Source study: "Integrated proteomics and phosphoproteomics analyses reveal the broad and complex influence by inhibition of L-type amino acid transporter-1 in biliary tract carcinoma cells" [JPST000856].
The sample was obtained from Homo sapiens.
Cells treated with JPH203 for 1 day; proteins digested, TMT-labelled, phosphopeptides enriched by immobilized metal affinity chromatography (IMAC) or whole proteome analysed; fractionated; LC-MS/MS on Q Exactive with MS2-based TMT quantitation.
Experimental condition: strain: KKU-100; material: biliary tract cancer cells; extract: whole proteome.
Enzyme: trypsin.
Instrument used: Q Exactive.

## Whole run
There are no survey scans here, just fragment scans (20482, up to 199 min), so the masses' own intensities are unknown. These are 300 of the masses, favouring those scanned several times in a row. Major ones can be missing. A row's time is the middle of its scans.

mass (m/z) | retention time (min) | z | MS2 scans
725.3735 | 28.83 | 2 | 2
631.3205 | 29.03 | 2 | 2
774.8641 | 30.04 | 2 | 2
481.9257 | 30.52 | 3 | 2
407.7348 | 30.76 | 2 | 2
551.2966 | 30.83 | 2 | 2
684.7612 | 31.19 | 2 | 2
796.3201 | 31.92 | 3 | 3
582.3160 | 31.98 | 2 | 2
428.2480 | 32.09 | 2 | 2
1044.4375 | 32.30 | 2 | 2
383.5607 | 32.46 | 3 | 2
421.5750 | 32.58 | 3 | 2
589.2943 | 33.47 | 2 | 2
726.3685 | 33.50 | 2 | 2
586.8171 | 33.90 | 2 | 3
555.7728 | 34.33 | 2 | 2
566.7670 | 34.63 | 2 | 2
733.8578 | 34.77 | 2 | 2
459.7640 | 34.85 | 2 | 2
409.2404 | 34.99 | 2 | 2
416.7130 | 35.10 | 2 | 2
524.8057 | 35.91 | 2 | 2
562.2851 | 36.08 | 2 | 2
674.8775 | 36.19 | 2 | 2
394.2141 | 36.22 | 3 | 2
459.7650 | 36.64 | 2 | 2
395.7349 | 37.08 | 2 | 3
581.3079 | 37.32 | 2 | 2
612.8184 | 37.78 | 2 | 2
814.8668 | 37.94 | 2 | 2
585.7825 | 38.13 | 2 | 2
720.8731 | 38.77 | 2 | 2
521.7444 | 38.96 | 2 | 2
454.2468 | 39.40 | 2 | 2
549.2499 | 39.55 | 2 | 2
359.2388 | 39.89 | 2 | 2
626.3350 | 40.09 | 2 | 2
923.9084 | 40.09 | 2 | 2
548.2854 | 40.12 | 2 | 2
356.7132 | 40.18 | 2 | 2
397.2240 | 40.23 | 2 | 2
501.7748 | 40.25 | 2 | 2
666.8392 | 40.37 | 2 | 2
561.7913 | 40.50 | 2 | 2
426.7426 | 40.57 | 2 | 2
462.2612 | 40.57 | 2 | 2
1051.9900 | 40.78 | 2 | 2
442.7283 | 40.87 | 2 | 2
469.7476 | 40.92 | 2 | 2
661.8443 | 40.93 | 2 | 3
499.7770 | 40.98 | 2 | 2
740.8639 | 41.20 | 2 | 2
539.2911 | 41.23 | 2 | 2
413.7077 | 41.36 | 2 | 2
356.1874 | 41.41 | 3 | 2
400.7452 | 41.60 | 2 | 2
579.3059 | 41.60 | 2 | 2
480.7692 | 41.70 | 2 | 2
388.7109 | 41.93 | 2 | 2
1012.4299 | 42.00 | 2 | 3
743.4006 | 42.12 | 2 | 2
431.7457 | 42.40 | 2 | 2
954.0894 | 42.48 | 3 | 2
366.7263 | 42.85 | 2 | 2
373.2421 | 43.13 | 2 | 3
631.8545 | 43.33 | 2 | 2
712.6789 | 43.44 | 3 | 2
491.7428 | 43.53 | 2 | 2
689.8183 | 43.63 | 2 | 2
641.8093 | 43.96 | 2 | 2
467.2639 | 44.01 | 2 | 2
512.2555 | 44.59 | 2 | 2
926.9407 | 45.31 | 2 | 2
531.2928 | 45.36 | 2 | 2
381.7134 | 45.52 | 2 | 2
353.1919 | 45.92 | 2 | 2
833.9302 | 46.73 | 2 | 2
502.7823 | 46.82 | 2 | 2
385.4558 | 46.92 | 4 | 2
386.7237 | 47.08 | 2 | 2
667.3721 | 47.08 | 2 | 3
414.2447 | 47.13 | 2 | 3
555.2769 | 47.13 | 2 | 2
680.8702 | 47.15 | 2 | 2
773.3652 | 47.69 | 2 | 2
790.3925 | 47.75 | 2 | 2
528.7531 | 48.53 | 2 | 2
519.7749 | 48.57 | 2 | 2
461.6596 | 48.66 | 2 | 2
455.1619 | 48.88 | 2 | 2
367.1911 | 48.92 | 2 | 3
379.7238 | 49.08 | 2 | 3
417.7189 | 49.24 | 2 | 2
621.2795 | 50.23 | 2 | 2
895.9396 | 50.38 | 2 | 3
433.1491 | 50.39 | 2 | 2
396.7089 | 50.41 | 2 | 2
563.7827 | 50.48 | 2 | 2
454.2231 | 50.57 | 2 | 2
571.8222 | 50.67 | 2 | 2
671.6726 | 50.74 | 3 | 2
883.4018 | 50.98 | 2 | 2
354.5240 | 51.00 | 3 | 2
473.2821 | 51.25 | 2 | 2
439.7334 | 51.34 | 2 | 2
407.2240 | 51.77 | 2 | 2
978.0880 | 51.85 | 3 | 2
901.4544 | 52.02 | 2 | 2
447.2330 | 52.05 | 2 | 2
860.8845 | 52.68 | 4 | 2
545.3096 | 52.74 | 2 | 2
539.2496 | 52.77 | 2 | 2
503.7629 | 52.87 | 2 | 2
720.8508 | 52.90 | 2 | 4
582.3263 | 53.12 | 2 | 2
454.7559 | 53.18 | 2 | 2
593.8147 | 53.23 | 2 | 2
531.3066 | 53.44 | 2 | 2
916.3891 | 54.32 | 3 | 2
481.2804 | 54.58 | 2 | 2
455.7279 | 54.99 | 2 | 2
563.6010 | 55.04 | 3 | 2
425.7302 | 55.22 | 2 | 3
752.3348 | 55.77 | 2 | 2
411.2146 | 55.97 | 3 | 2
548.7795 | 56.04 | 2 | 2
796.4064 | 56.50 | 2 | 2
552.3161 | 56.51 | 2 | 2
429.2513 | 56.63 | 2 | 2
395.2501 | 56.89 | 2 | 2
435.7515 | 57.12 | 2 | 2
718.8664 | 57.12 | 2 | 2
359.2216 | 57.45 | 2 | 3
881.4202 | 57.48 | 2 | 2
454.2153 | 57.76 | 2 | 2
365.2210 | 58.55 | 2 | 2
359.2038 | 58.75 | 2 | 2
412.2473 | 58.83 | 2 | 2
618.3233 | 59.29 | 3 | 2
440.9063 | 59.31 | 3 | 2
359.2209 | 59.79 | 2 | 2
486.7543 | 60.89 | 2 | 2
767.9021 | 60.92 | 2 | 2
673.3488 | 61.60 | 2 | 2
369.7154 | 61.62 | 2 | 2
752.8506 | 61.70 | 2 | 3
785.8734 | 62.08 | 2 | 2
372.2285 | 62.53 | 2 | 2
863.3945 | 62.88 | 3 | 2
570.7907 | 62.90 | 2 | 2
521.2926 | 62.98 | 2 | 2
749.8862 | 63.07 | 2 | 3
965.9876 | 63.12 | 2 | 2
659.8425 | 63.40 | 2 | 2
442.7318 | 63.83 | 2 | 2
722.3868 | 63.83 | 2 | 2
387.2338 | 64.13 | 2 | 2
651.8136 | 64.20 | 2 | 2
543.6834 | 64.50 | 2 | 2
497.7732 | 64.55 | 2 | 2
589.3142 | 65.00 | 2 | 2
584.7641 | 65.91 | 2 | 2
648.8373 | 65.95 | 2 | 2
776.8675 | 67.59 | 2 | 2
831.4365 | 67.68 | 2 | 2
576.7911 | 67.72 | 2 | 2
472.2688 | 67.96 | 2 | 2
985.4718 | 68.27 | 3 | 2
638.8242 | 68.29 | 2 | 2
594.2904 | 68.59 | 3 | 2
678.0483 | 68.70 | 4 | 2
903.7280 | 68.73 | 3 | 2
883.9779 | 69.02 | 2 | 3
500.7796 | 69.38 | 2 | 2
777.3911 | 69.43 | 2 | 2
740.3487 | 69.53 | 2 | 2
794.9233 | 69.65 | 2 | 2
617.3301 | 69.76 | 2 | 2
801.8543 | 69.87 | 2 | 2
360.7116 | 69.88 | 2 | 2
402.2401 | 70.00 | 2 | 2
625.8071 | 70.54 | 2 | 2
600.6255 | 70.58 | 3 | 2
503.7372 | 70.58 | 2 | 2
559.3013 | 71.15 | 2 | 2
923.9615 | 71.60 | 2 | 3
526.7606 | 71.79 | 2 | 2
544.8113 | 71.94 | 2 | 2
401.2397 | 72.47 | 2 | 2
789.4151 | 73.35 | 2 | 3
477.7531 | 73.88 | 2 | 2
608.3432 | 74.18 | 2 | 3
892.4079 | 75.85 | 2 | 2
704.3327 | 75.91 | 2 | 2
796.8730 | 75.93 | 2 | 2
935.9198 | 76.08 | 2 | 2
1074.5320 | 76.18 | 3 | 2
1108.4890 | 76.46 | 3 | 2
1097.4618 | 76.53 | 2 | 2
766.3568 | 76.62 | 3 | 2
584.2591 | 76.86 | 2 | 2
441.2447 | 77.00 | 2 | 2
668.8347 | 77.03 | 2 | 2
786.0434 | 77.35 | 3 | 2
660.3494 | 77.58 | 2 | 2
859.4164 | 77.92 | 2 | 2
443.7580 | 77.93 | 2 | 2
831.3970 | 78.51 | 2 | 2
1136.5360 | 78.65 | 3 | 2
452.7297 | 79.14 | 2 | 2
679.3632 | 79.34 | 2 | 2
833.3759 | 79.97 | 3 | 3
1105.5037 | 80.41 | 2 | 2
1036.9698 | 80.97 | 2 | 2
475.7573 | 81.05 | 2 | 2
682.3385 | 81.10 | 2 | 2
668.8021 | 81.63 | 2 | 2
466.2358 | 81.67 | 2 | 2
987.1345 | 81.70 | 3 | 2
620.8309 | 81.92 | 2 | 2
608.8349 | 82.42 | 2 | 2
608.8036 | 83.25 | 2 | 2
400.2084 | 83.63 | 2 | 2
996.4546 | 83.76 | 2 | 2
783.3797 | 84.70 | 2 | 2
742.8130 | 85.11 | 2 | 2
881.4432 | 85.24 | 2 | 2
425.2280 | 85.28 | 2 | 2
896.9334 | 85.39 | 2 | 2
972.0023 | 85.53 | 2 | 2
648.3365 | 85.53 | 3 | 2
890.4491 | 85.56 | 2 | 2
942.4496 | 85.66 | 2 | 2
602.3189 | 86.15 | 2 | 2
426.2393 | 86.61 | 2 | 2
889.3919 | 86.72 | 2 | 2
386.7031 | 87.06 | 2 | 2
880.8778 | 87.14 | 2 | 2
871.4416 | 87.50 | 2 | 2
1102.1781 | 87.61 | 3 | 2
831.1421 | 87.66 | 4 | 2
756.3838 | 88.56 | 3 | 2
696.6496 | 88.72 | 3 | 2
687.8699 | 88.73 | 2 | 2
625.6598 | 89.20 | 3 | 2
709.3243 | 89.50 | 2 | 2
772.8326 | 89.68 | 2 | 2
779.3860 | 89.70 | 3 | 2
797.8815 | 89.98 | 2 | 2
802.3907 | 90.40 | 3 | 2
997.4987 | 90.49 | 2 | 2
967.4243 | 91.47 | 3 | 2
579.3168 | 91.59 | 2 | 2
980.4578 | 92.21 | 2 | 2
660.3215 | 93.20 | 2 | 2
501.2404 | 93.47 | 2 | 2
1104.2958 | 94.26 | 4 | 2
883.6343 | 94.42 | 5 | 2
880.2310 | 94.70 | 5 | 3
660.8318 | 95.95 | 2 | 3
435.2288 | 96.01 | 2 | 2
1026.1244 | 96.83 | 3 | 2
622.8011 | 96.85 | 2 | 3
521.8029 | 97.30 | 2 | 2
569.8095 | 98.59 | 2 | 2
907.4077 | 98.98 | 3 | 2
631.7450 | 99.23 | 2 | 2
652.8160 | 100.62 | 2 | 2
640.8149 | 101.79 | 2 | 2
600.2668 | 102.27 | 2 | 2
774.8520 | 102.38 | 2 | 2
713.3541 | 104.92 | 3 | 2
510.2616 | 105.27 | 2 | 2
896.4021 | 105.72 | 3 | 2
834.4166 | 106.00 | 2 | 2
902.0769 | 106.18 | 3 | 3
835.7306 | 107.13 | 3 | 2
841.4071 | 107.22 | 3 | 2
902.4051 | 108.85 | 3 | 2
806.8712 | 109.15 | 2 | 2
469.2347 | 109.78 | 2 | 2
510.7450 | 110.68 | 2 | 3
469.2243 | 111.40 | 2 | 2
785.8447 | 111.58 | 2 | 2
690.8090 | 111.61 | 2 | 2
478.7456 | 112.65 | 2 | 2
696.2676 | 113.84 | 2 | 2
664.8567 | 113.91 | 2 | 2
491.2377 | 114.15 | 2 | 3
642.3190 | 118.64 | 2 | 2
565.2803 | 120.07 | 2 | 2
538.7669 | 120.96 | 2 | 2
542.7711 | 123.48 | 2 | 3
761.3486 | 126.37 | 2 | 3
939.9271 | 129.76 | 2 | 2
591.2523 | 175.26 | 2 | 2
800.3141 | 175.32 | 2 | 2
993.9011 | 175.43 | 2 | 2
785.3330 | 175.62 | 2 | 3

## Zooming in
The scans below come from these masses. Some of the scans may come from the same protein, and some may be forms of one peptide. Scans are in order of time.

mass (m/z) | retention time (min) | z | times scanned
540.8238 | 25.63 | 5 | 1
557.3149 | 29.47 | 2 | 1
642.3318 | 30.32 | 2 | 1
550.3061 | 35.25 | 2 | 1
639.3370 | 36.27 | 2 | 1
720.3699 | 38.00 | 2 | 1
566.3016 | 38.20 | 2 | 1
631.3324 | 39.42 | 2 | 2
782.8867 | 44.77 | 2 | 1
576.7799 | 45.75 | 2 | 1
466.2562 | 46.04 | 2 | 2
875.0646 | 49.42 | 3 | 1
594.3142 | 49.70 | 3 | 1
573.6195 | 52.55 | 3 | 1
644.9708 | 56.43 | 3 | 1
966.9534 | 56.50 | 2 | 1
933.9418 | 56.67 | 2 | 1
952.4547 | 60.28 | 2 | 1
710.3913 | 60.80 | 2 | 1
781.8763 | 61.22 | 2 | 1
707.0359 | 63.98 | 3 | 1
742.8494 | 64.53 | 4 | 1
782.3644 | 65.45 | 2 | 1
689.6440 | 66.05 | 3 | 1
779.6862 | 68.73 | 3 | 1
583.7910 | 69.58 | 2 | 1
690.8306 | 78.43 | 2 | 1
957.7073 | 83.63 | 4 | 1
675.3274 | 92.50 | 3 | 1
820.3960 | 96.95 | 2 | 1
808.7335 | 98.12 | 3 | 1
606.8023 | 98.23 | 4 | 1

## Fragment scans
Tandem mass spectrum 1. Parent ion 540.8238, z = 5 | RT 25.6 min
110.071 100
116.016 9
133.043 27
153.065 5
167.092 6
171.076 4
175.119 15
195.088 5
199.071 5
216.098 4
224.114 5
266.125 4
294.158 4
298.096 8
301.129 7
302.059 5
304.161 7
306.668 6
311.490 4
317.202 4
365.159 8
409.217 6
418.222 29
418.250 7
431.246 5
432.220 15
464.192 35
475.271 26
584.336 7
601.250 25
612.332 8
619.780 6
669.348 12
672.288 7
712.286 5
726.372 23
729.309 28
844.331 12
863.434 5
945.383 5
Suggested sequence: [TMT6plex]-STGHGGHC[Carbamidomethyl]TNC[Carbamidomethyl]QDNTDGAHC[Carbamidomethyl]ER (confident, 99%)
Protein: Laminin subunit gamma-1 (LAMC1, P11047)
Ions assigned: H immonium 110.071, C(cam) immonium 133.043, int GH-CO 167.092, y1 175.119, int GH 195.088, int TN 216.098, int GAH 266.125, int HC[Carbamidomethyl] 298.096, y4^2 301.129, y2 304.161, b4^2 306.668, b1 317.202, y6^2 365.159, b2 418.250, b7^2 432.220, y3 464.192, b3 475.271, a4 584.336, y4 601.250, b4 612.332, b10^2 619.780, b5 669.348, y5 672.288, y6-NH3 712.286, b6 726.372, y6 729.309, y7 844.331, b7 863.434, y8 945.383

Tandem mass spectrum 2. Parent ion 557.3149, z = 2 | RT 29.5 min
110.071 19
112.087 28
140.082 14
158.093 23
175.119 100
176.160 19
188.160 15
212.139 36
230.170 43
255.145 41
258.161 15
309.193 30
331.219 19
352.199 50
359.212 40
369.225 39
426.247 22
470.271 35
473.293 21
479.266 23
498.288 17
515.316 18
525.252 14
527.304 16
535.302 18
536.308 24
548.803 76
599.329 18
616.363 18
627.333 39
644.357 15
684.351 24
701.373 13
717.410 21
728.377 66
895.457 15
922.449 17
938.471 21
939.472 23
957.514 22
Suggested sequence: [TMT6plex]-ERETPPR (probable, 95%)
Protein: Splicing factor, proline- and glutamine-rich (SFPQ, P23246)
Ions assigned: R-NH3 immonium 112.087, y1-NH3 158.093, y1 175.119, intact tag 230.170, y2-NH3 255.145, a1 331.219, y3-NH3 352.199, b1 359.212, y3 369.225, y4 470.271, b2-NH3 498.288, b2 515.316, precursor-NH3^2 548.803, a3 616.363, b3-NH3 627.333, b3 644.357, b4-NH3 728.377

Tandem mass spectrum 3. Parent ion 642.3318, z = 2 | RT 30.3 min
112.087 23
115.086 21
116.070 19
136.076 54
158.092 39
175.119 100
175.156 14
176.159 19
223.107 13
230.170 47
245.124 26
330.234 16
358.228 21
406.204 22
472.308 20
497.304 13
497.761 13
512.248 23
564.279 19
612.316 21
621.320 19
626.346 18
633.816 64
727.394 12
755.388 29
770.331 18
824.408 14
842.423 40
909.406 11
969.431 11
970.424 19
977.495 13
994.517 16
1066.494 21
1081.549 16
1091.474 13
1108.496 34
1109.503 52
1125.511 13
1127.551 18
Suggested sequence: [TMT6plex]-QREESYSR (confident, 98%)
Protein: Splicing factor, proline- and glutamine-rich (SFPQ, P23246)
Ions assigned: R-NH3 immonium 112.087, Y immonium 136.076, y1-NH3 158.092, y1 175.119, intact tag 230.170, y2-NH3 245.124, a1 330.234, b1 358.228, b2-NH3 497.304, y4 512.248, b3-NH3 626.346, precursor-NH3^2 633.816, b4-NH3 755.388, y6 770.331, b5-NH3 842.423, y7-NH3 909.406

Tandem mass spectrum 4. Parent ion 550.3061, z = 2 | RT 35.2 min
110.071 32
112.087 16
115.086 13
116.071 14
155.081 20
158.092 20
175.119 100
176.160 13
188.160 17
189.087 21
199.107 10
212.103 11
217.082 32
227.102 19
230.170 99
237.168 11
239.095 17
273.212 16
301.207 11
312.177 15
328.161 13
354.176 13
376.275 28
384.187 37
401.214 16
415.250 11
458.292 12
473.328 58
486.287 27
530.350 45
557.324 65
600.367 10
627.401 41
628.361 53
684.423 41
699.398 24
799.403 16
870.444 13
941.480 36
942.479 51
Suggested sequence: [TMT6plex]-AGGAAAAPER (confident, 99%)
Protein: Protein mono-ADP-ribosyltransferase PARP12 (PARP12, Q9H0J9)
Ions assigned: R-NH3 immonium 112.087, y1-NH3 158.092, y1 175.119, intact tag 230.170, a1 273.212, b1 301.207, y3-NH3 384.187, y3 401.214, b3 415.250, a4 458.292, b4 486.287, b5 557.324, a6 600.367, b6 628.361, b7 699.398, y9 799.403

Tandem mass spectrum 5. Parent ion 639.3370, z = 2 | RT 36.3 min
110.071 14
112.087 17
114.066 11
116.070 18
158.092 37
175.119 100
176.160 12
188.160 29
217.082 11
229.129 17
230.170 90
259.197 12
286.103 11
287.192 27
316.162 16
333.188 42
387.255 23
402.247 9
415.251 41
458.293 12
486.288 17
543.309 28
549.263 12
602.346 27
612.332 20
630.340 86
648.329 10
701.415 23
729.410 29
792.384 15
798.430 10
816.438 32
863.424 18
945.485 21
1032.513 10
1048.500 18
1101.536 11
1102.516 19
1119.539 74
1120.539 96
Suggested sequence: [TMT6plex]-GQAGSVSESAR (confident, 99%)
Protein: Frizzled-6 (FZD6, O60353)
Ions assigned: R-NH3 immonium 112.087, y1-NH3 158.092, y1 175.119, int SE 217.082, y2-NH3 229.129, intact tag 230.170, a1 259.197, b1 287.192, y3-NH3 316.162, y3 333.188, a2 387.255, b2 415.251, a3 458.293, b3 486.288, b4 543.309, y5 549.263, a5 602.346, b5-H2O 612.332, b5 630.340, y6 648.329, a6 701.415, b6 729.410, y8 792.384, b7-H2O 798.430, b7 816.438, y9 863.424, b8 945.485, b9 1032.513

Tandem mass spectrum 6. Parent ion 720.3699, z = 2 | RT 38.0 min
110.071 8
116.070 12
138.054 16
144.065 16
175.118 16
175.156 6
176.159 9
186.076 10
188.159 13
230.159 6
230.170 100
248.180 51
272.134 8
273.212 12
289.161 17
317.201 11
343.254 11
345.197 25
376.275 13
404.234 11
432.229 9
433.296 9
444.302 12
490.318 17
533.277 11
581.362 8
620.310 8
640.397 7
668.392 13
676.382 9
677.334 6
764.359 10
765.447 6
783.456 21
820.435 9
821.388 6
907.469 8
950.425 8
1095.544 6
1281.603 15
Suggested sequence: [TMT6plex]-DSTSGSGEGGK[TMT6plex] (confident, 99%)
Protein: DnaJ homolog subfamily B member 14 (DNAJB14, Q8TBM8)
Ions assigned: intact tag 230.170, a1 317.201, b1 345.197, y1 376.275, a2 404.234, b2 432.229, y2 433.296, y3 490.318, b3 533.277, b4 620.310, y5 676.382, b5 677.334, b6 764.359, y7 820.435, b7 821.388, y8 907.469, b8 950.425, y10 1095.544

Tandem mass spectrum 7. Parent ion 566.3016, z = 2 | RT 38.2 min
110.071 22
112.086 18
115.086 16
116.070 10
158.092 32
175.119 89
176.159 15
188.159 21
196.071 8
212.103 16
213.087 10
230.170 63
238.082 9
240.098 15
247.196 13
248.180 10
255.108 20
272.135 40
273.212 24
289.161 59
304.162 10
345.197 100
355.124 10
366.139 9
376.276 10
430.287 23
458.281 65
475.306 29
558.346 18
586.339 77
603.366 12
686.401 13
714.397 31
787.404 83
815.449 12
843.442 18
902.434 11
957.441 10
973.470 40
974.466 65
Suggested sequence: [TMT6plex]-DLQQENR (confident, 99%)
Protein: Suppressor of IKBKE 1 (SIKE1, Q9BRV8)
Ions assigned: R-NH3 immonium 112.086, y1-NH3 158.092, y1 175.119, intact tag 230.170, y2-NH3 272.135, y2 289.161, b1 345.197, a2 430.287, b2 458.281, a3 558.346, b3 586.339, a4 686.401, b4 714.397, y6 787.404, a5 815.449, b5 843.442

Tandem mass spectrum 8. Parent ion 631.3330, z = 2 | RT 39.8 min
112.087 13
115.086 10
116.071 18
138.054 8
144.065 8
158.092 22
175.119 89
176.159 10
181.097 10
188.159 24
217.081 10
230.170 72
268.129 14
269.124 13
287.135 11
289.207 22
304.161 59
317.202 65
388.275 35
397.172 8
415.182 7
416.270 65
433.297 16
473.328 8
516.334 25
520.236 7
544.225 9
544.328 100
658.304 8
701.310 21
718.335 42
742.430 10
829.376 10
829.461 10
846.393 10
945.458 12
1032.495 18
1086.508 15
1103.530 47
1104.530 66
Suggested sequence: [TMT6plex]-SVQPTSEER (confident, 99%)
Protein: Septin-9 (SEPTIN9, Q9UHD8)
Ions assigned: R-NH3 immonium 112.087, y1-NH3 158.092, y1 175.119, int SE 217.081, intact tag 230.170, y2-NH3 287.135, a1 289.207, y2 304.161, b1 317.202, a2 388.275, int PTSE 415.182, b2 416.270, a3 516.334, y4 520.236, int PTSEE 544.225, b3 544.328, y6-NH3 701.310, y6 718.335, b5 742.430, b6 829.461, y7 846.393, y8 945.458

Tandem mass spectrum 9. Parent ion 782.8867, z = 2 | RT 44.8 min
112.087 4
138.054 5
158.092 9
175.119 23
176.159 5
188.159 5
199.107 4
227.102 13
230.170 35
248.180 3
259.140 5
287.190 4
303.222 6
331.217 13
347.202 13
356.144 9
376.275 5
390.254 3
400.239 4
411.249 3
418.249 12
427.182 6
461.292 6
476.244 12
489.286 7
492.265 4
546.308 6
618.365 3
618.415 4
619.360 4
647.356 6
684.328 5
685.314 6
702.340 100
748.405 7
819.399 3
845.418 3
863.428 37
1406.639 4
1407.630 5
Suggested sequence: [TMT6plex]-TSAGTTDPEEATR (confident, 99%)
Protein: Ensconsin (MAP7, Q14244)
Ions assigned: R-NH3 immonium 112.087, y1-NH3 158.092, y1 175.119, int PE-CO 199.107, int PE 227.102, intact tag 230.170, y2-NH3 259.140, a1 303.222, b1 331.217, y3 347.202, int PEE 356.144, a2 390.254, b2-H2O 400.239, b2 418.249, int PEEA 427.182, a3 461.292, y4 476.244, b3 489.286, b4 546.308, a5 619.360, b5 647.356, y6-H2O 684.328, y6-NH3 685.314, y6 702.340, b6 748.405, b7-H2O 845.418, b7 863.428

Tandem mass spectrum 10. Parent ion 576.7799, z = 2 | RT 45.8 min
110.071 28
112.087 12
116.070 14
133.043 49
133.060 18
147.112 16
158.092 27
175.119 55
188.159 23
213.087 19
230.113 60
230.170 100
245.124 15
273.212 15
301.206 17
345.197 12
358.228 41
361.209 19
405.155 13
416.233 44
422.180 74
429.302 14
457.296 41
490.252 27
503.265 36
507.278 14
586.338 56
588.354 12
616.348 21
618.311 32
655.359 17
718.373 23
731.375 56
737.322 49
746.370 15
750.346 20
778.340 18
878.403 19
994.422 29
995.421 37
Suggested sequence: [TMT6plex]-ADSLDC[Carbamidomethyl]SR (confident, 99%)
Protein: Ribosome biogenesis protein BMS1 homolog (BMS1, Q14692)
Ions assigned: R-NH3 immonium 112.087, C(cam) immonium 133.043, y1-NH3 158.092, y1 175.119, intact tag 230.170, y2-NH3 245.124, a1 273.212, b1 301.206, y3-NH3 405.155, b2 416.233, y3 422.180, b3 503.265, a4 588.354, b4 616.348, b5 731.375, y6 737.322

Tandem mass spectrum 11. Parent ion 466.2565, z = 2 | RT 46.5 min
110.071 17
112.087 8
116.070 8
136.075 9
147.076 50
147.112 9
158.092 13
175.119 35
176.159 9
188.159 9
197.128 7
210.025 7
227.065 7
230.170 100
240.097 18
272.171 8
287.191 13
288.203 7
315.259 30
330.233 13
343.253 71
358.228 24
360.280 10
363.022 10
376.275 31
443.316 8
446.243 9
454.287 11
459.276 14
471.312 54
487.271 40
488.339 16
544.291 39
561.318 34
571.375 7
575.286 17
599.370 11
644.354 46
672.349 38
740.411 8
Suggested sequence: [TMT6plex]-GAEGQLQ (probable, 95%)
Protein: Ribosome biogenesis protein BMS1 homolog (BMS1, Q14692)
Ions assigned: y1 147.076, intact tag 230.170, b1 287.191, a2 330.233, b2 358.228, a3 459.276, b3 487.271, b4 544.291, a5 644.354, b5 672.349

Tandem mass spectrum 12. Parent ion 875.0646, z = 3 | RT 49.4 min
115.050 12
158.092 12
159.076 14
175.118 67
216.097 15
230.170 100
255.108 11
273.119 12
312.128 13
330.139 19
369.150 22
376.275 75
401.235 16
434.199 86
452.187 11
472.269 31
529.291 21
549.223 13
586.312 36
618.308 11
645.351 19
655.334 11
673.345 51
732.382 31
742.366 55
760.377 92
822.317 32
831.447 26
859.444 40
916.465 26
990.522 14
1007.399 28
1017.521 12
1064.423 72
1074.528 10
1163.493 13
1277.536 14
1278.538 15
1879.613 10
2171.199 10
Suggested sequence: [TMT6plex]-GGGAGGSSVGTGGGGTGGVGGGAGSEDSGDR (confident, 99%)
Protein: E3 ubiquitin-protein ligase RING1 (RING1, Q06587)
Ions assigned: int GG 115.050, y1-NH3 158.092, int GT 159.076, y1 175.118, int GTG 216.097, intact tag 230.170, y2-NH3 273.119, y3-NH3 330.139, b3 401.235, y4 434.199, b4 472.269, b5 529.291, y5 549.223, b6 586.312, a7 645.351, b7-H2O 655.334, b7 673.345, a8 732.382, b8-H2O 742.366, b8 760.377, y8 822.317, a9 831.447, b9 859.444, b10 916.465, y11 1007.399, b11 1017.521, y12 1064.423, b12 1074.528, y13 1163.493, y15 1277.536, y15 M+1 1278.538

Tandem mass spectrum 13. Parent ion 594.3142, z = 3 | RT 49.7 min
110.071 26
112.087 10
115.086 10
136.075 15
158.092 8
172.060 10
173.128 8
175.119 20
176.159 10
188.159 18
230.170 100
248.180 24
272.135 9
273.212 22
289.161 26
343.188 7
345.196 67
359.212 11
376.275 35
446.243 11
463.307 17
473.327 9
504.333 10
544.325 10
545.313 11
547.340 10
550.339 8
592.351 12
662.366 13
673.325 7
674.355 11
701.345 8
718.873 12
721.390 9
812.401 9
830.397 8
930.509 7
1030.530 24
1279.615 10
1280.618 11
Suggested sequence: [TMT6plex]-N[Deamidated]TVETEREESK[TMT6plex] (confident, 99%)
Protein: Golgin subfamily B member 1 (GOLGB1, Q14789)
Ions assigned: R-NH3 immonium 112.087, intact tag 230.170, b1 345.196, y1 376.275, b2 446.243, y2 463.307, b3 545.313, y3 592.351, b4 674.355, y10^2 718.873, y4 721.390

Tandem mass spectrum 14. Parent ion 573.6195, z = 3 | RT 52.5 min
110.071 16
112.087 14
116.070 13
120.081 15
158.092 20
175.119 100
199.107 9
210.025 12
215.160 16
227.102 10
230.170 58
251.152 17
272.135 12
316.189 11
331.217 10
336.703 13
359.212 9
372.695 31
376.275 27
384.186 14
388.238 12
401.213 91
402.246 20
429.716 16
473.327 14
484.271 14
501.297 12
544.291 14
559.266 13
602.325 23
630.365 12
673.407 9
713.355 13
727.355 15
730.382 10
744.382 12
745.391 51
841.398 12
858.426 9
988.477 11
Suggested sequence: [TMT6plex]-RDQDNMQAELNR (confident, 99%)
Protein: Kinesin-1 heavy chain (KIF5B, P33176)
Ions assigned: R-NH3 immonium 112.087, y1-NH3 158.092, y1 175.119, intact tag 230.170, b2^2 251.152, y2-NH3 272.135, b4^2 372.695, y3 402.246, b5^2 429.716, b2-NH3 484.271, b2 501.297, b7^2 559.266, y5 602.325, y6-NH3 713.355, b4-NH3 727.355, y6 730.382, b4 744.382, b5-NH3 841.398, b5 858.426

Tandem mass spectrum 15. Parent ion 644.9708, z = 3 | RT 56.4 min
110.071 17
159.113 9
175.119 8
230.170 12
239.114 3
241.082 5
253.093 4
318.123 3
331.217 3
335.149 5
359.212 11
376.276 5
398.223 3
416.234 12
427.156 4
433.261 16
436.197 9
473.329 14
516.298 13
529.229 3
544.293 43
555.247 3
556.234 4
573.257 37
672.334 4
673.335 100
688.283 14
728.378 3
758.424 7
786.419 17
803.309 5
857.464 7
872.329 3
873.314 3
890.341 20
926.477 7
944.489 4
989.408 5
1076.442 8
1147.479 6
Suggested sequence: [TMT6plex]-EGQEIASVSDDHTC[Carbamidomethyl]R (confident, 99%)
Protein: Nucleoporin Nup37 (NUP37, Q8NFH4)
Ions assigned: H immonium 110.071, y1 175.119, intact tag 230.170, int HT 239.114, int DH 253.093, y2-NH3 318.123, a1 331.217, y2 335.149, b1 359.212, b2-H2O 398.223, b2 416.234, y3 436.197, a3 516.298, b3 544.293, y4-H2O 555.247, y4-NH3 556.234, y4 573.257, b4 673.335, y5 688.283, a5 758.424, b5 786.419, y6 803.309, b6 857.464, y7-H2O 872.329, y7-NH3 873.314, y7 890.341, b7-H2O 926.477, b7 944.489, y8 989.408, y9 1076.442, y10 1147.479

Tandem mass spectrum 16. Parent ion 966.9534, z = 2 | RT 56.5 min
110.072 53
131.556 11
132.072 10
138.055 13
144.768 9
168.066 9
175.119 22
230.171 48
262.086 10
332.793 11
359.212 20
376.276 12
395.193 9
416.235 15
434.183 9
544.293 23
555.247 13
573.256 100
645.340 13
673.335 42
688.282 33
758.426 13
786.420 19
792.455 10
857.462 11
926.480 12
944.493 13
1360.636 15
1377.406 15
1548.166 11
The same neutral mass as scan 15, at another charge and at about the same time. The peaks in common include that scan's b3, b4, b5, b6, b7, y1, y4 and y5.
Suggested sequence: [TMT6plex]-EGQEIASVSDDHTC[Carbamidomethyl]R (confident, 99%)
Protein: Nucleoporin Nup37 (NUP37, Q8NFH4)
Ions assigned: H immonium 110.072, y1 175.119, intact tag 230.171, int TC[Carbamidomethyl] 262.086, b1 359.212, b2 416.235, b3 544.293, y4-H2O 555.247, y4 573.256, a4 645.340, b4 673.335, y5 688.282, a5 758.426, b5 786.420, b6 857.462, b7-H2O 926.480, b7 944.493, b11 1360.636

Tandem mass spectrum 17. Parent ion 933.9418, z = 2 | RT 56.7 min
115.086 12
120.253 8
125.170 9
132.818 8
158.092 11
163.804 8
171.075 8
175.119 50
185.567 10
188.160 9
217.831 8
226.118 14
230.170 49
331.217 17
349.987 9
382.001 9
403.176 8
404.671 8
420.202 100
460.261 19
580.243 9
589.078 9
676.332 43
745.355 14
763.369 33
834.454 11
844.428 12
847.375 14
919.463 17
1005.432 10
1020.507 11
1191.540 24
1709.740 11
Suggested sequence: [TMT6plex]-TETDSVGTPQSN[Deamidated]GGMR (confident, 99%)
Protein: Rac GTPase-activating protein 1 (RACGAP1, Q9H0H5)
Ions assigned: y1-NH3 158.092, y1 175.119, int PQ 226.118, intact tag 230.170, b1 331.217, y4-NH3 403.176, y4 420.202, b2 460.261, b4 676.332, b5-H2O 745.355, b5 763.369, b6-H2O 844.428, y8 847.375, b7 919.463, y10 1005.432, b8 1020.507, y12 1191.540

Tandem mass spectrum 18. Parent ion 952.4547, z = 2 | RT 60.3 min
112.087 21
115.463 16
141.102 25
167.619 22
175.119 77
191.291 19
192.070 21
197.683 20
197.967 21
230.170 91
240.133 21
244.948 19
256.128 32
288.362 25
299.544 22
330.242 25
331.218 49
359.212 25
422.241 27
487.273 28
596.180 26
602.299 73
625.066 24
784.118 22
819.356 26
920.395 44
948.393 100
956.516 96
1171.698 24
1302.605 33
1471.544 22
Suggested sequence: [TMT6plex]-EQDC[Carbamidomethyl]GEPASPAASISR (probable, 90%)
Protein: Frizzled-6 (FZD6, O60353)
Ions assigned: R-NH3 immonium 112.087, y1 175.119, intact tag 230.170, int PAA 240.133, int PAS 256.128, a1 331.218, b1 359.212, b2 487.273, b3 602.299, b5 819.356, a6 920.395, b6 948.393, y10 956.516, y13 1302.605

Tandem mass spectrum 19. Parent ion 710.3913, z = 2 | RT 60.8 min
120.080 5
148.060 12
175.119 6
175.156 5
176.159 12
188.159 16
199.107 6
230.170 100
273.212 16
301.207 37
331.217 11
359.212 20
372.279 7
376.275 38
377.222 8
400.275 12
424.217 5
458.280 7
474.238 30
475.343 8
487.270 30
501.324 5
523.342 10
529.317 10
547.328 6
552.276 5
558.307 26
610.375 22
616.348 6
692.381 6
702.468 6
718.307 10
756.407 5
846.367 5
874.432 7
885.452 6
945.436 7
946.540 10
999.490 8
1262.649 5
Suggested sequence: [TMT6plex]-EN[Deamidated]EDQVVK[TMT6plex] (confident, 99%)
Protein: 2-hydroxyacyl-CoA lyase 2 (ILVBL, A1L0T0)
Ions assigned: intact tag 230.170, a1 331.217, b1 359.212, y1 376.275, b2 474.238, y2 475.343, y4 702.468, b4 718.307, b5 846.367, b6 945.436, y6 946.540

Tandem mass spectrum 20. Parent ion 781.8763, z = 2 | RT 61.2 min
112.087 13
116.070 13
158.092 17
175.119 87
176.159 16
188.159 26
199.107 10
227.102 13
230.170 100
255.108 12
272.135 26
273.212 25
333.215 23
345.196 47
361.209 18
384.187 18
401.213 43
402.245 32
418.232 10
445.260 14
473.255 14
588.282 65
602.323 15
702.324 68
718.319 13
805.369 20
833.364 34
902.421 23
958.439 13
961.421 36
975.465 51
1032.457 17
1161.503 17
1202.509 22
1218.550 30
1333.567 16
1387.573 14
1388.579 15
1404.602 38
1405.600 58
Against scan 14, the neutral mass is about 156.10 Da lighter. Shared peaks include that scan's y1, y3 and y5. Moved by the same mass: scan 14's b2 to 345.196 (b1 here), b4 to 588.282 (b3 here), b5 to 702.324 (b4 here).
Suggested sequence: [TMT6plex]-DQDNMQAELNR (confident, 99%)
Protein: Kinesin-1 heavy chain (KIF5B, P33176)
Ions assigned: R-NH3 immonium 112.087, y1-NH3 158.092, y1 175.119, intact tag 230.170, y2-NH3 272.135, b1 345.196, y3 402.245, a2 445.260, b2 473.255, b3 588.282, y5 602.323, b4 702.324, a5 805.369, b5 833.364, y8-NH3 958.439, b6 961.421, y8 975.465, b7 1032.457, b8 1161.503, y10 1218.550
Looks chimeric with: [TMT6plex]-MGPSGGEGMEPER (2+), giving y3 401.213, b2 418.232, y6 718.319, b8 902.421, y12 1202.509

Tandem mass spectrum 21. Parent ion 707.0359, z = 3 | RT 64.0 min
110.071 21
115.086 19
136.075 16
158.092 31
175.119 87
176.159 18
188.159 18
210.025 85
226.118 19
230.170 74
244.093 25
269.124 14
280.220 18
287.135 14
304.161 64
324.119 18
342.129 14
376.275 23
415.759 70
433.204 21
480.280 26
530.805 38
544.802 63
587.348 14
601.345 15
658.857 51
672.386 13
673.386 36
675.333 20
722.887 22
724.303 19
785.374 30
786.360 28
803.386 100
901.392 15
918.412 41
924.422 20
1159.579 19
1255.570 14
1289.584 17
Suggested sequence: [TMT6plex]-K[TMT6plex]QDEEIN[Deamidated]QIEEER (confident, 99%)
Protein: SH2 domain-containing protein 4A (SH2D4A, Q9H788)
Ions assigned: y1-NH3 158.092, y1 175.119, intact tag 230.170, int QD 244.093, y2-NH3 287.135, y2 304.161, b3^2 415.759, y3 433.204, b4^2 480.280, b5^2 544.802, b6^2 601.345, b7^2 658.857, y5 675.333, b8^2 722.887, y6-H2O 785.374, y6-NH3 786.360, y6 803.386, y7-NH3 901.392, y7 918.412, y10 1289.584

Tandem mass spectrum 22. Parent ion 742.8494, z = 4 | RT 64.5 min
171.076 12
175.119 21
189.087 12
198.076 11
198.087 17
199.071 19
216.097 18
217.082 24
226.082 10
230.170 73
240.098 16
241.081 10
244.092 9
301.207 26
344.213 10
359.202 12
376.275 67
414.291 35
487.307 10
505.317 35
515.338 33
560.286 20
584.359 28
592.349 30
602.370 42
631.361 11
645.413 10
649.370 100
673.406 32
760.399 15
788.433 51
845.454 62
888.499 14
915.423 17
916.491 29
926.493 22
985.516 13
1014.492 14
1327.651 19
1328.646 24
Suggested sequence: [TMT6plex]-ALTSADGASEEQSQNDEDNQGSEK[TMT6plex] (confident, 99%)
Protein: Small ribosomal subunit protein mS27 (MRPS27, Q92552)
Ions assigned: int TS-H2O 171.076, int TS 189.087, int QS-H2O 198.087, int SE-H2O 199.071, int QS 216.097, int SE 217.082, intact tag 230.170, int ADG 244.092, b1 301.207, y1 376.275, b2 414.291, y2-H2O 487.307, y2 505.317, b3 515.338, b4-H2O 584.359, y3 592.349, b4 602.370, y4-H2O 631.361, a5 645.413, y4 649.370, b5 673.406, y5-NH3 760.399, b6 788.433, b7 845.454, a8 888.499, b8 916.491, b9-H2O 985.516

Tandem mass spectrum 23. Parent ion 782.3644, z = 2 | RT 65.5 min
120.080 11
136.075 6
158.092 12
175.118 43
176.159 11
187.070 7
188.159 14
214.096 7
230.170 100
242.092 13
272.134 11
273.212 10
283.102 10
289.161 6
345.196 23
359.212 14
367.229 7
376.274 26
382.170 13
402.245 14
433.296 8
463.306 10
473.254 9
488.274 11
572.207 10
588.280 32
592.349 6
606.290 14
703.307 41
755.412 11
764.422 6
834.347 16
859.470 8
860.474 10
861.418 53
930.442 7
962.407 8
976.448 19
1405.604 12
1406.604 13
Compared with scan 20, this peptide measures about 0.98 Da heavier. Recurring here: that scan's b1, b2, b3, y1 and y3. Moved by the same mass: scan 20's b4 to 703.307, b5 to 834.347, b6 to 962.407, y8 to 976.448.
Suggested sequence: [TMT6plex]-DQDN[Deamidated]MQAELNR (confident, 99%)
Protein: Kinesin-1 heavy chain (KIF5B, P33176)
Ions assigned: y1-NH3 158.092, y1 175.118, intact tag 230.170, y2-NH3 272.134, y2 289.161, b1 345.196, y3 402.245, b2 473.254, b3 588.280, b4 703.307, b5 834.347, y7 861.418, b6 962.407, y8 976.448

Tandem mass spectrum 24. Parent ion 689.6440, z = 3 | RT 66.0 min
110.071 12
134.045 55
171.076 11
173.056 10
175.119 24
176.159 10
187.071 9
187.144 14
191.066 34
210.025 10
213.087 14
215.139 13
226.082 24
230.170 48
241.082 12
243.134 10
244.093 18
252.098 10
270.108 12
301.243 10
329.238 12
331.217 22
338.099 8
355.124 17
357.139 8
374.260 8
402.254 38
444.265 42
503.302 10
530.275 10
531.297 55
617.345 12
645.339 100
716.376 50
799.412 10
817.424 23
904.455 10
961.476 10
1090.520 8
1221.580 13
Suggested sequence: [TMT6plex]-TAENATSGETLEENEAGD (confident, 99%)
Protein: Proliferation-associated protein 2G4 (PA2G4, Q9UQ80)
Ions assigned: y1 134.045, y2-H2O 173.056, int GE 187.071, int TL-CO 187.144, y2 191.066, int TL 215.139, intact tag 230.170, int LE 243.134, y3-H2O 244.093, b1 331.217, a2 374.260, b2 402.254, a3 503.302, b3 531.297, a4 617.345, b4 645.339, b5 716.376, b6-H2O 799.412, b6 817.424, b7 904.455, b8 961.476, b9 1090.520

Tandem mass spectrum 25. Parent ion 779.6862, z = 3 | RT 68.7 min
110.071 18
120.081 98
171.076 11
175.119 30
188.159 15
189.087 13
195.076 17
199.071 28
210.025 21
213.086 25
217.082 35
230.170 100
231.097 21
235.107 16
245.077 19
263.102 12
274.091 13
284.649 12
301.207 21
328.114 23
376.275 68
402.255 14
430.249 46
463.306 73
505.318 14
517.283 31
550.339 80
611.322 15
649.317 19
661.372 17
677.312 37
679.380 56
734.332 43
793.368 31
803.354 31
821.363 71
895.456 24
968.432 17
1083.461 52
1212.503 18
Suggested sequence: [TMT6plex]-AESC[Carbamidomethyl]GSFDETESEESSK[TMT6plex] (confident, 99%)
Protein: Sorting nexin-24 (SNX24, Q9Y343)
Ions assigned: F immonium 120.081, int ES-CO 189.087, int ES-H2O 199.071, int ET-H2O 213.086, int ES 217.082, intact tag 230.170, int ET 231.097, int SF 235.107, int DE 245.077, int FD 263.102, b1 301.207, y1 376.275, a2 402.255, b2 430.249, y2 463.306, b3 517.283, y3 550.339, a4 649.317, y4-H2O 661.372, b4 677.312, y4 679.380, b5 734.332, a6 793.368, b6-H2O 803.354, b6 821.363, y6 895.456, b7 968.432, b8 1083.461, b9 1212.503

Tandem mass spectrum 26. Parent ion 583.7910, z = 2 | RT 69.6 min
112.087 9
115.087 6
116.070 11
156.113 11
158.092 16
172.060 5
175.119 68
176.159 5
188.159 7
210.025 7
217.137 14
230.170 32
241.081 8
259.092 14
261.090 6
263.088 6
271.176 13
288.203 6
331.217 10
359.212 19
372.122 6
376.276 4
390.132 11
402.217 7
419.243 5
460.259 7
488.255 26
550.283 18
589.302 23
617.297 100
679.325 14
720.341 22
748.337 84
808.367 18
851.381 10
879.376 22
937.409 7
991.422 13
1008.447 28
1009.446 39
Suggested sequence: [TMT6plex]-EEEMMIR (confident, 99%)
Protein: Splicing factor, proline- and glutamine-rich (SFPQ, P23246)
Ions assigned: R-NH3 immonium 112.087, y1-NH3 158.092, y1 175.119, intact tag 230.170, int EE-H2O 241.081, int EE 259.092, int EM 261.090, int MM 263.088, y2-NH3 271.176, y2 288.203, a1 331.217, b1 359.212, int EEM-H2O 372.122, int EEM 390.132, y3-NH3 402.217, y3 419.243, a2 460.259, b2 488.255, y4 550.283, a3 589.302, b3 617.297, y5 679.325, a4 720.341, b4 748.337, y6 808.367, a5 851.381, b5 879.376

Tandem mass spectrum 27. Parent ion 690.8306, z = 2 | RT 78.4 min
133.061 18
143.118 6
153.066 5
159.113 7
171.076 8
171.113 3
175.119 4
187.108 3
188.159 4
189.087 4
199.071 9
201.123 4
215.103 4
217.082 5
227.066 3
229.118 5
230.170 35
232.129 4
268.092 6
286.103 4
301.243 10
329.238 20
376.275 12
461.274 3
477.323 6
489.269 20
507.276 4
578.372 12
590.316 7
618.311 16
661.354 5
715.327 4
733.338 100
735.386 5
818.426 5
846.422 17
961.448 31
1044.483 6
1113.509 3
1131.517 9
Suggested sequence: [TMT6plex]-VC[Carbamidomethyl]EDLDTSVN (confident, 99%)
Protein: Non-selective voltage-gated ion channel VDAC2 (VDAC2, P45880)
Ions assigned: y1 133.061, int SV-CO 159.113, int TS-H2O 171.076, int SV 187.108, int TS 189.087, int DT-H2O 199.071, int DL-CO 201.123, y2-NH3 215.103, int DT 217.082, int DL 229.118, intact tag 230.170, y2 232.129, a1 301.243, b1 329.238, a2 461.274, b2 489.269, a3 590.316, b3 618.311, b4-H2O 715.327, b4 733.338, a5 818.426, b5 846.422, b6 961.448, b7-H2O 1044.483, b8-H2O 1131.517

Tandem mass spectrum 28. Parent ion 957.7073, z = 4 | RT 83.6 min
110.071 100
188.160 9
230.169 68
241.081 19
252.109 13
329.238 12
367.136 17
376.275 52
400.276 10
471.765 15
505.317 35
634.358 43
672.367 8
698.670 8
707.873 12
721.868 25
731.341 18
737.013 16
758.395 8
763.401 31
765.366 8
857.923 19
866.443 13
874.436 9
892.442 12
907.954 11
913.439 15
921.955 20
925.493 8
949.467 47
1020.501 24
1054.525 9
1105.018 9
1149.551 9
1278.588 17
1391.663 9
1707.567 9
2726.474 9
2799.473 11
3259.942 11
Suggested sequence: [TMT6plex]-VAQREEELEETGNQHNDVEIEEAGEEEEK[TMT6plex] (confident, 99%)
Protein: Pinin (PNN, Q9H307)
Ions assigned: H immonium 110.071, intact tag 230.169, int HN 252.109, b1 329.238, int HND 367.136, y1 376.275, b2 400.276, b6^2 471.765, y2 505.317, y3 634.358, b16^3 698.670, b10^2 721.868, b17^3 737.013, y4 763.401, b13^2 857.923, y5-H2O 874.436, y5 892.442, b14-NH3^2 913.439, b14^2 921.955, b6-NH3 925.493, y6 949.467, y7 1020.501, b7-NH3 1054.525, b17^2 1105.018, y8 1149.551, y9 1278.588, y10 1391.663

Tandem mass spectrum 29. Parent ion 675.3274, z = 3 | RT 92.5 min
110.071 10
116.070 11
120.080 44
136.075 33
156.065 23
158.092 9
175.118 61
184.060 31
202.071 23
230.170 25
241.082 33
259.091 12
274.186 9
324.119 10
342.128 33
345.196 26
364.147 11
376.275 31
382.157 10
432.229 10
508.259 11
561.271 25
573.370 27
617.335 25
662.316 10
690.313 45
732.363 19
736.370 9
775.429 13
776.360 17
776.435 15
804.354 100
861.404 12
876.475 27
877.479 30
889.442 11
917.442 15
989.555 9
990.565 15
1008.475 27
Suggested sequence: [TMT6plex]-DSEENIVFEDNLQSR (confident, 99%)
Protein: Son of sevenless homolog 2 (SOS2, Q07890)
Ions assigned: F immonium 120.080, y1-NH3 158.092, y1 175.118, intact tag 230.170, int EE-H2O 241.082, int EE 259.091, b1 345.196, b2 432.229, b3 561.271, y5 617.335, a4 662.316, b4 690.313, y6 732.363, a5 776.360, b5 804.354, y7 861.404, a6 889.442, b6 917.442, y8 1008.475

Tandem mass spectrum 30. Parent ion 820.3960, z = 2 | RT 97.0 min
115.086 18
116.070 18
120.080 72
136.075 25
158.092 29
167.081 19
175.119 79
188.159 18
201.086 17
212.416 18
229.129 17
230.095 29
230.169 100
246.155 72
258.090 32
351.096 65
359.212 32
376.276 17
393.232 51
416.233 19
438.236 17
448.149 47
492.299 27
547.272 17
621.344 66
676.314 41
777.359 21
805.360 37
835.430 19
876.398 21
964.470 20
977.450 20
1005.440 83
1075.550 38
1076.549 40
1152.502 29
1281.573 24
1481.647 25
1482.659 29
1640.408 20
Suggested sequence: [TMT6plex]-EGMEEAEFLEAR (confident, 99%)
Protein: Tubulin alpha chain-like 3 (TUBAL3, A6NHL2)
Ions assigned: F immonium 120.080, y1-NH3 158.092, y1 175.119, int EA 201.086, y2-NH3 229.129, intact tag 230.169, y2 246.155, b1 359.212, b2 416.233, b3 547.272, b4 676.314, a5 777.359, b5 805.360, y7 835.430, b6 876.398, y8 964.470, b7 1005.440, b8 1152.502, y11 1281.573

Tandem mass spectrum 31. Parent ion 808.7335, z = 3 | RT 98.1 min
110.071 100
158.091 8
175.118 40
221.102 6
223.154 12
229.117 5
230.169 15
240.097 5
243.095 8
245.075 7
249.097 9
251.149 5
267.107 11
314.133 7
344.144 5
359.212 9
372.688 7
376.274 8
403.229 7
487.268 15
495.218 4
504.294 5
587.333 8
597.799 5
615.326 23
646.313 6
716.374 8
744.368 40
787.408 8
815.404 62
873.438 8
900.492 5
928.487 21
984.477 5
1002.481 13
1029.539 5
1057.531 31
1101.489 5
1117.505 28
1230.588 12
Suggested sequence: [TMT6plex]-EQQEAIEHIDEVQNEIDR (confident, 99%)
Protein: Isoform 2 of Protein SET (SET, Q01105-2) (or a close relative)
Ions assigned: H immonium 110.071, y1-NH3 158.091, y1 175.118, int HI-CO 223.154, int ID 229.117, intact tag 230.169, int DE 245.075, int EH-H2O 249.097, int HI 251.149, int EH 267.107, int DEV 344.144, b1 359.212, y3 403.229, b2 487.268, int EHID 495.218, a3 587.333, b8^2 597.799, b3 615.326, y5 646.313, a4 716.374, b4 744.368, a5 787.408, b5 815.404, y7 873.438, a6 900.492, b6 928.487, y8-H2O 984.477, y8 1002.481, a7 1029.539, b7 1057.531, y9 1117.505, y10 1230.588

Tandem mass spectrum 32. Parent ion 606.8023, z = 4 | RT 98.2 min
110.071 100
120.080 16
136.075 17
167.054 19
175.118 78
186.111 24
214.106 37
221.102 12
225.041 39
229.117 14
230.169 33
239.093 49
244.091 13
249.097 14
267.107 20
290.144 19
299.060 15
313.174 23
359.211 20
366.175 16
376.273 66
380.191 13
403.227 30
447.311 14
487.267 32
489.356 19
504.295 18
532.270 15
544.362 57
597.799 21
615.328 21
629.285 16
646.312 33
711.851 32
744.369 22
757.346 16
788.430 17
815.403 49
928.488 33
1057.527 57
The same neutral mass as scan 31, in a different charge state and at about the same time. The peaks in common include that scan's b4, b5, b6, b7, b8^2, y1, y3 and y5.
Suggested sequence: [TMT6plex]-EQQEAIEHIDEVQNEIDR (confident, 99%)
Protein: Isoform 2 of Protein SET (SET, Q01105-2) (or a close relative)
Ions assigned: H immonium 110.071, y1 175.118, int ID 229.117, intact tag 230.169, int NE 244.091, int EH-H2O 249.097, int EH 267.107, y2 290.144, b1 359.211, int HID 366.175, int IEH 380.191, y3 403.227, b2 487.267, y4 532.270, b8^2 597.799, b3 615.328, y5-NH3 629.285, y5 646.312, b10^2 711.851, b4 744.369, y6-NH3 757.346, b5 815.403, b6 928.488, b7 1057.527

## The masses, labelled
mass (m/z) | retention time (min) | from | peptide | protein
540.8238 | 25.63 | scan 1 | [TMT6plex]-STGHGGHC[Carbamidomethyl]TNC[Carbamidomethyl]QDNTDGAHC[Carbamidomethyl]ER | LAMC1
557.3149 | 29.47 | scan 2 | [TMT6plex]-ERETPPR | SFPQ
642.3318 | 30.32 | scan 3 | [TMT6plex]-QREESYSR | SFPQ
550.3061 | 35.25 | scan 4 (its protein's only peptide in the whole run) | [TMT6plex]-AGGAAAAPER | PARP12 (rests on one peptide)
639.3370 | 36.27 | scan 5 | [TMT6plex]-GQAGSVSESAR | FZD6
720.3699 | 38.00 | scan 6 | [TMT6plex]-DSTSGSGEGGK[TMT6plex] | DNAJB14
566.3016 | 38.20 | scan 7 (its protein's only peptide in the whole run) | [TMT6plex]-DLQQENR | SIKE1 (rests on one peptide)
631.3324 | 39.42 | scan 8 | [TMT6plex]-SVQPTSEER | SEPTIN9
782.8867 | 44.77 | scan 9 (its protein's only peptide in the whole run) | [TMT6plex]-TSAGTTDPEEATR | MAP7 (rests on one peptide)
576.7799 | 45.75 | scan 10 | [TMT6plex]-ADSLDC[Carbamidomethyl]SR | BMS1
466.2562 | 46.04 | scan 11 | [TMT6plex]-GAEGQLQ | BMS1
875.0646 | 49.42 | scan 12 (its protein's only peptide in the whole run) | [TMT6plex]-GGGAGGSSVGTGGGGTGGVGGGAGSEDSGDR | RING1 (rests on one peptide)
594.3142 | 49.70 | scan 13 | [TMT6plex]-N[Deamidated]TVETEREESK[TMT6plex] | GOLGB1
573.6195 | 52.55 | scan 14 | [TMT6plex]-RDQDNMQAELNR | KIF5B
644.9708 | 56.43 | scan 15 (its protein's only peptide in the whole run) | [TMT6plex]-EGQEIASVSDDHTC[Carbamidomethyl]R | NUP37 (rests on one peptide)
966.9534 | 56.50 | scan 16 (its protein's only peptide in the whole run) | [TMT6plex]-EGQEIASVSDDHTC[Carbamidomethyl]R | NUP37 (rests on one peptide)
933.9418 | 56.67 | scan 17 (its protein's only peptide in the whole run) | [TMT6plex]-TETDSVGTPQSN[Deamidated]GGMR | RACGAP1 (rests on one peptide)
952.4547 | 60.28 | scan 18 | [TMT6plex]-EQDC[Carbamidomethyl]GEPASPAASISR | FZD6
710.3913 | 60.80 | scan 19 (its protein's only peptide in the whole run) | [TMT6plex]-EN[Deamidated]EDQVVK[TMT6plex] | ILVBL (rests on one peptide)
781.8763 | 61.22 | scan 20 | [TMT6plex]-DQDNMQAELNR | KIF5B
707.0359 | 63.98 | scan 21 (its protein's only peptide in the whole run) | [TMT6plex]-K[TMT6plex]QDEEIN[Deamidated]QIEEER | SH2D4A (rests on one peptide)
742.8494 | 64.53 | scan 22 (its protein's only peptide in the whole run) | [TMT6plex]-ALTSADGASEEQSQNDEDNQGSEK[TMT6plex] | MRPS27 (rests on one peptide)
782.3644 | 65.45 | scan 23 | [TMT6plex]-DQDN[Deamidated]MQAELNR | KIF5B
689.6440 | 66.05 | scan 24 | [TMT6plex]-TAENATSGETLEENEAGD | PA2G4
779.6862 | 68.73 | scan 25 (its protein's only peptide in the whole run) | [TMT6plex]-AESC[Carbamidomethyl]GSFDETESEESSK[TMT6plex] | SNX24 (rests on one peptide)
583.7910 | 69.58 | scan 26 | [TMT6plex]-EEEMMIR | SFPQ
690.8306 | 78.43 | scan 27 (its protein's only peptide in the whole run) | [TMT6plex]-VC[Carbamidomethyl]EDLDTSVN | VDAC2 (rests on one peptide)
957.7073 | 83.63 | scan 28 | [TMT6plex]-VAQREEELEETGNQHNDVEIEEAGEEEEK[TMT6plex] | PNN
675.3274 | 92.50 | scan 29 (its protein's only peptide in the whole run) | [TMT6plex]-DSEENIVFEDNLQSR | SOS2 (rests on one peptide)
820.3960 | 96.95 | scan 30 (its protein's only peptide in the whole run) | [TMT6plex]-EGMEEAEFLEAR | TUBAL3 (rests on one peptide)
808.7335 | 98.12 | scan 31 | [TMT6plex]-EQQEAIEHIDEVQNEIDR | SET (or a close relative)
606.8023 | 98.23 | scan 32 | [TMT6plex]-EQQEAIEHIDEVQNEIDR | SET (or a close relative)

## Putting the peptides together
- Scans 2, 3 and 26: 3 peptides of Splicing factor, proline- and glutamine-rich (SFPQ, P23246). These scans cover residues 473-479, 575-581 and 592-599 of its 707 residues.
- Scans 5 and 18: 2 peptides of Frizzled-6 (FZD6, O60353). These scans cover residues 612-627 and 637-647 of its 706 residues.
- Scans 10 and 11: 2 peptides of Ribosome biogenesis protein BMS1 homolog (BMS1, Q14692). These scans cover residues 729-736 and 1276-1282 of its 1282 residues.
- Scans 14, 20 and 23: 2 peptides of Kinesin-1 heavy chain (KIF5B, P33176). These scans cover residues 465-476 of its 963 residues.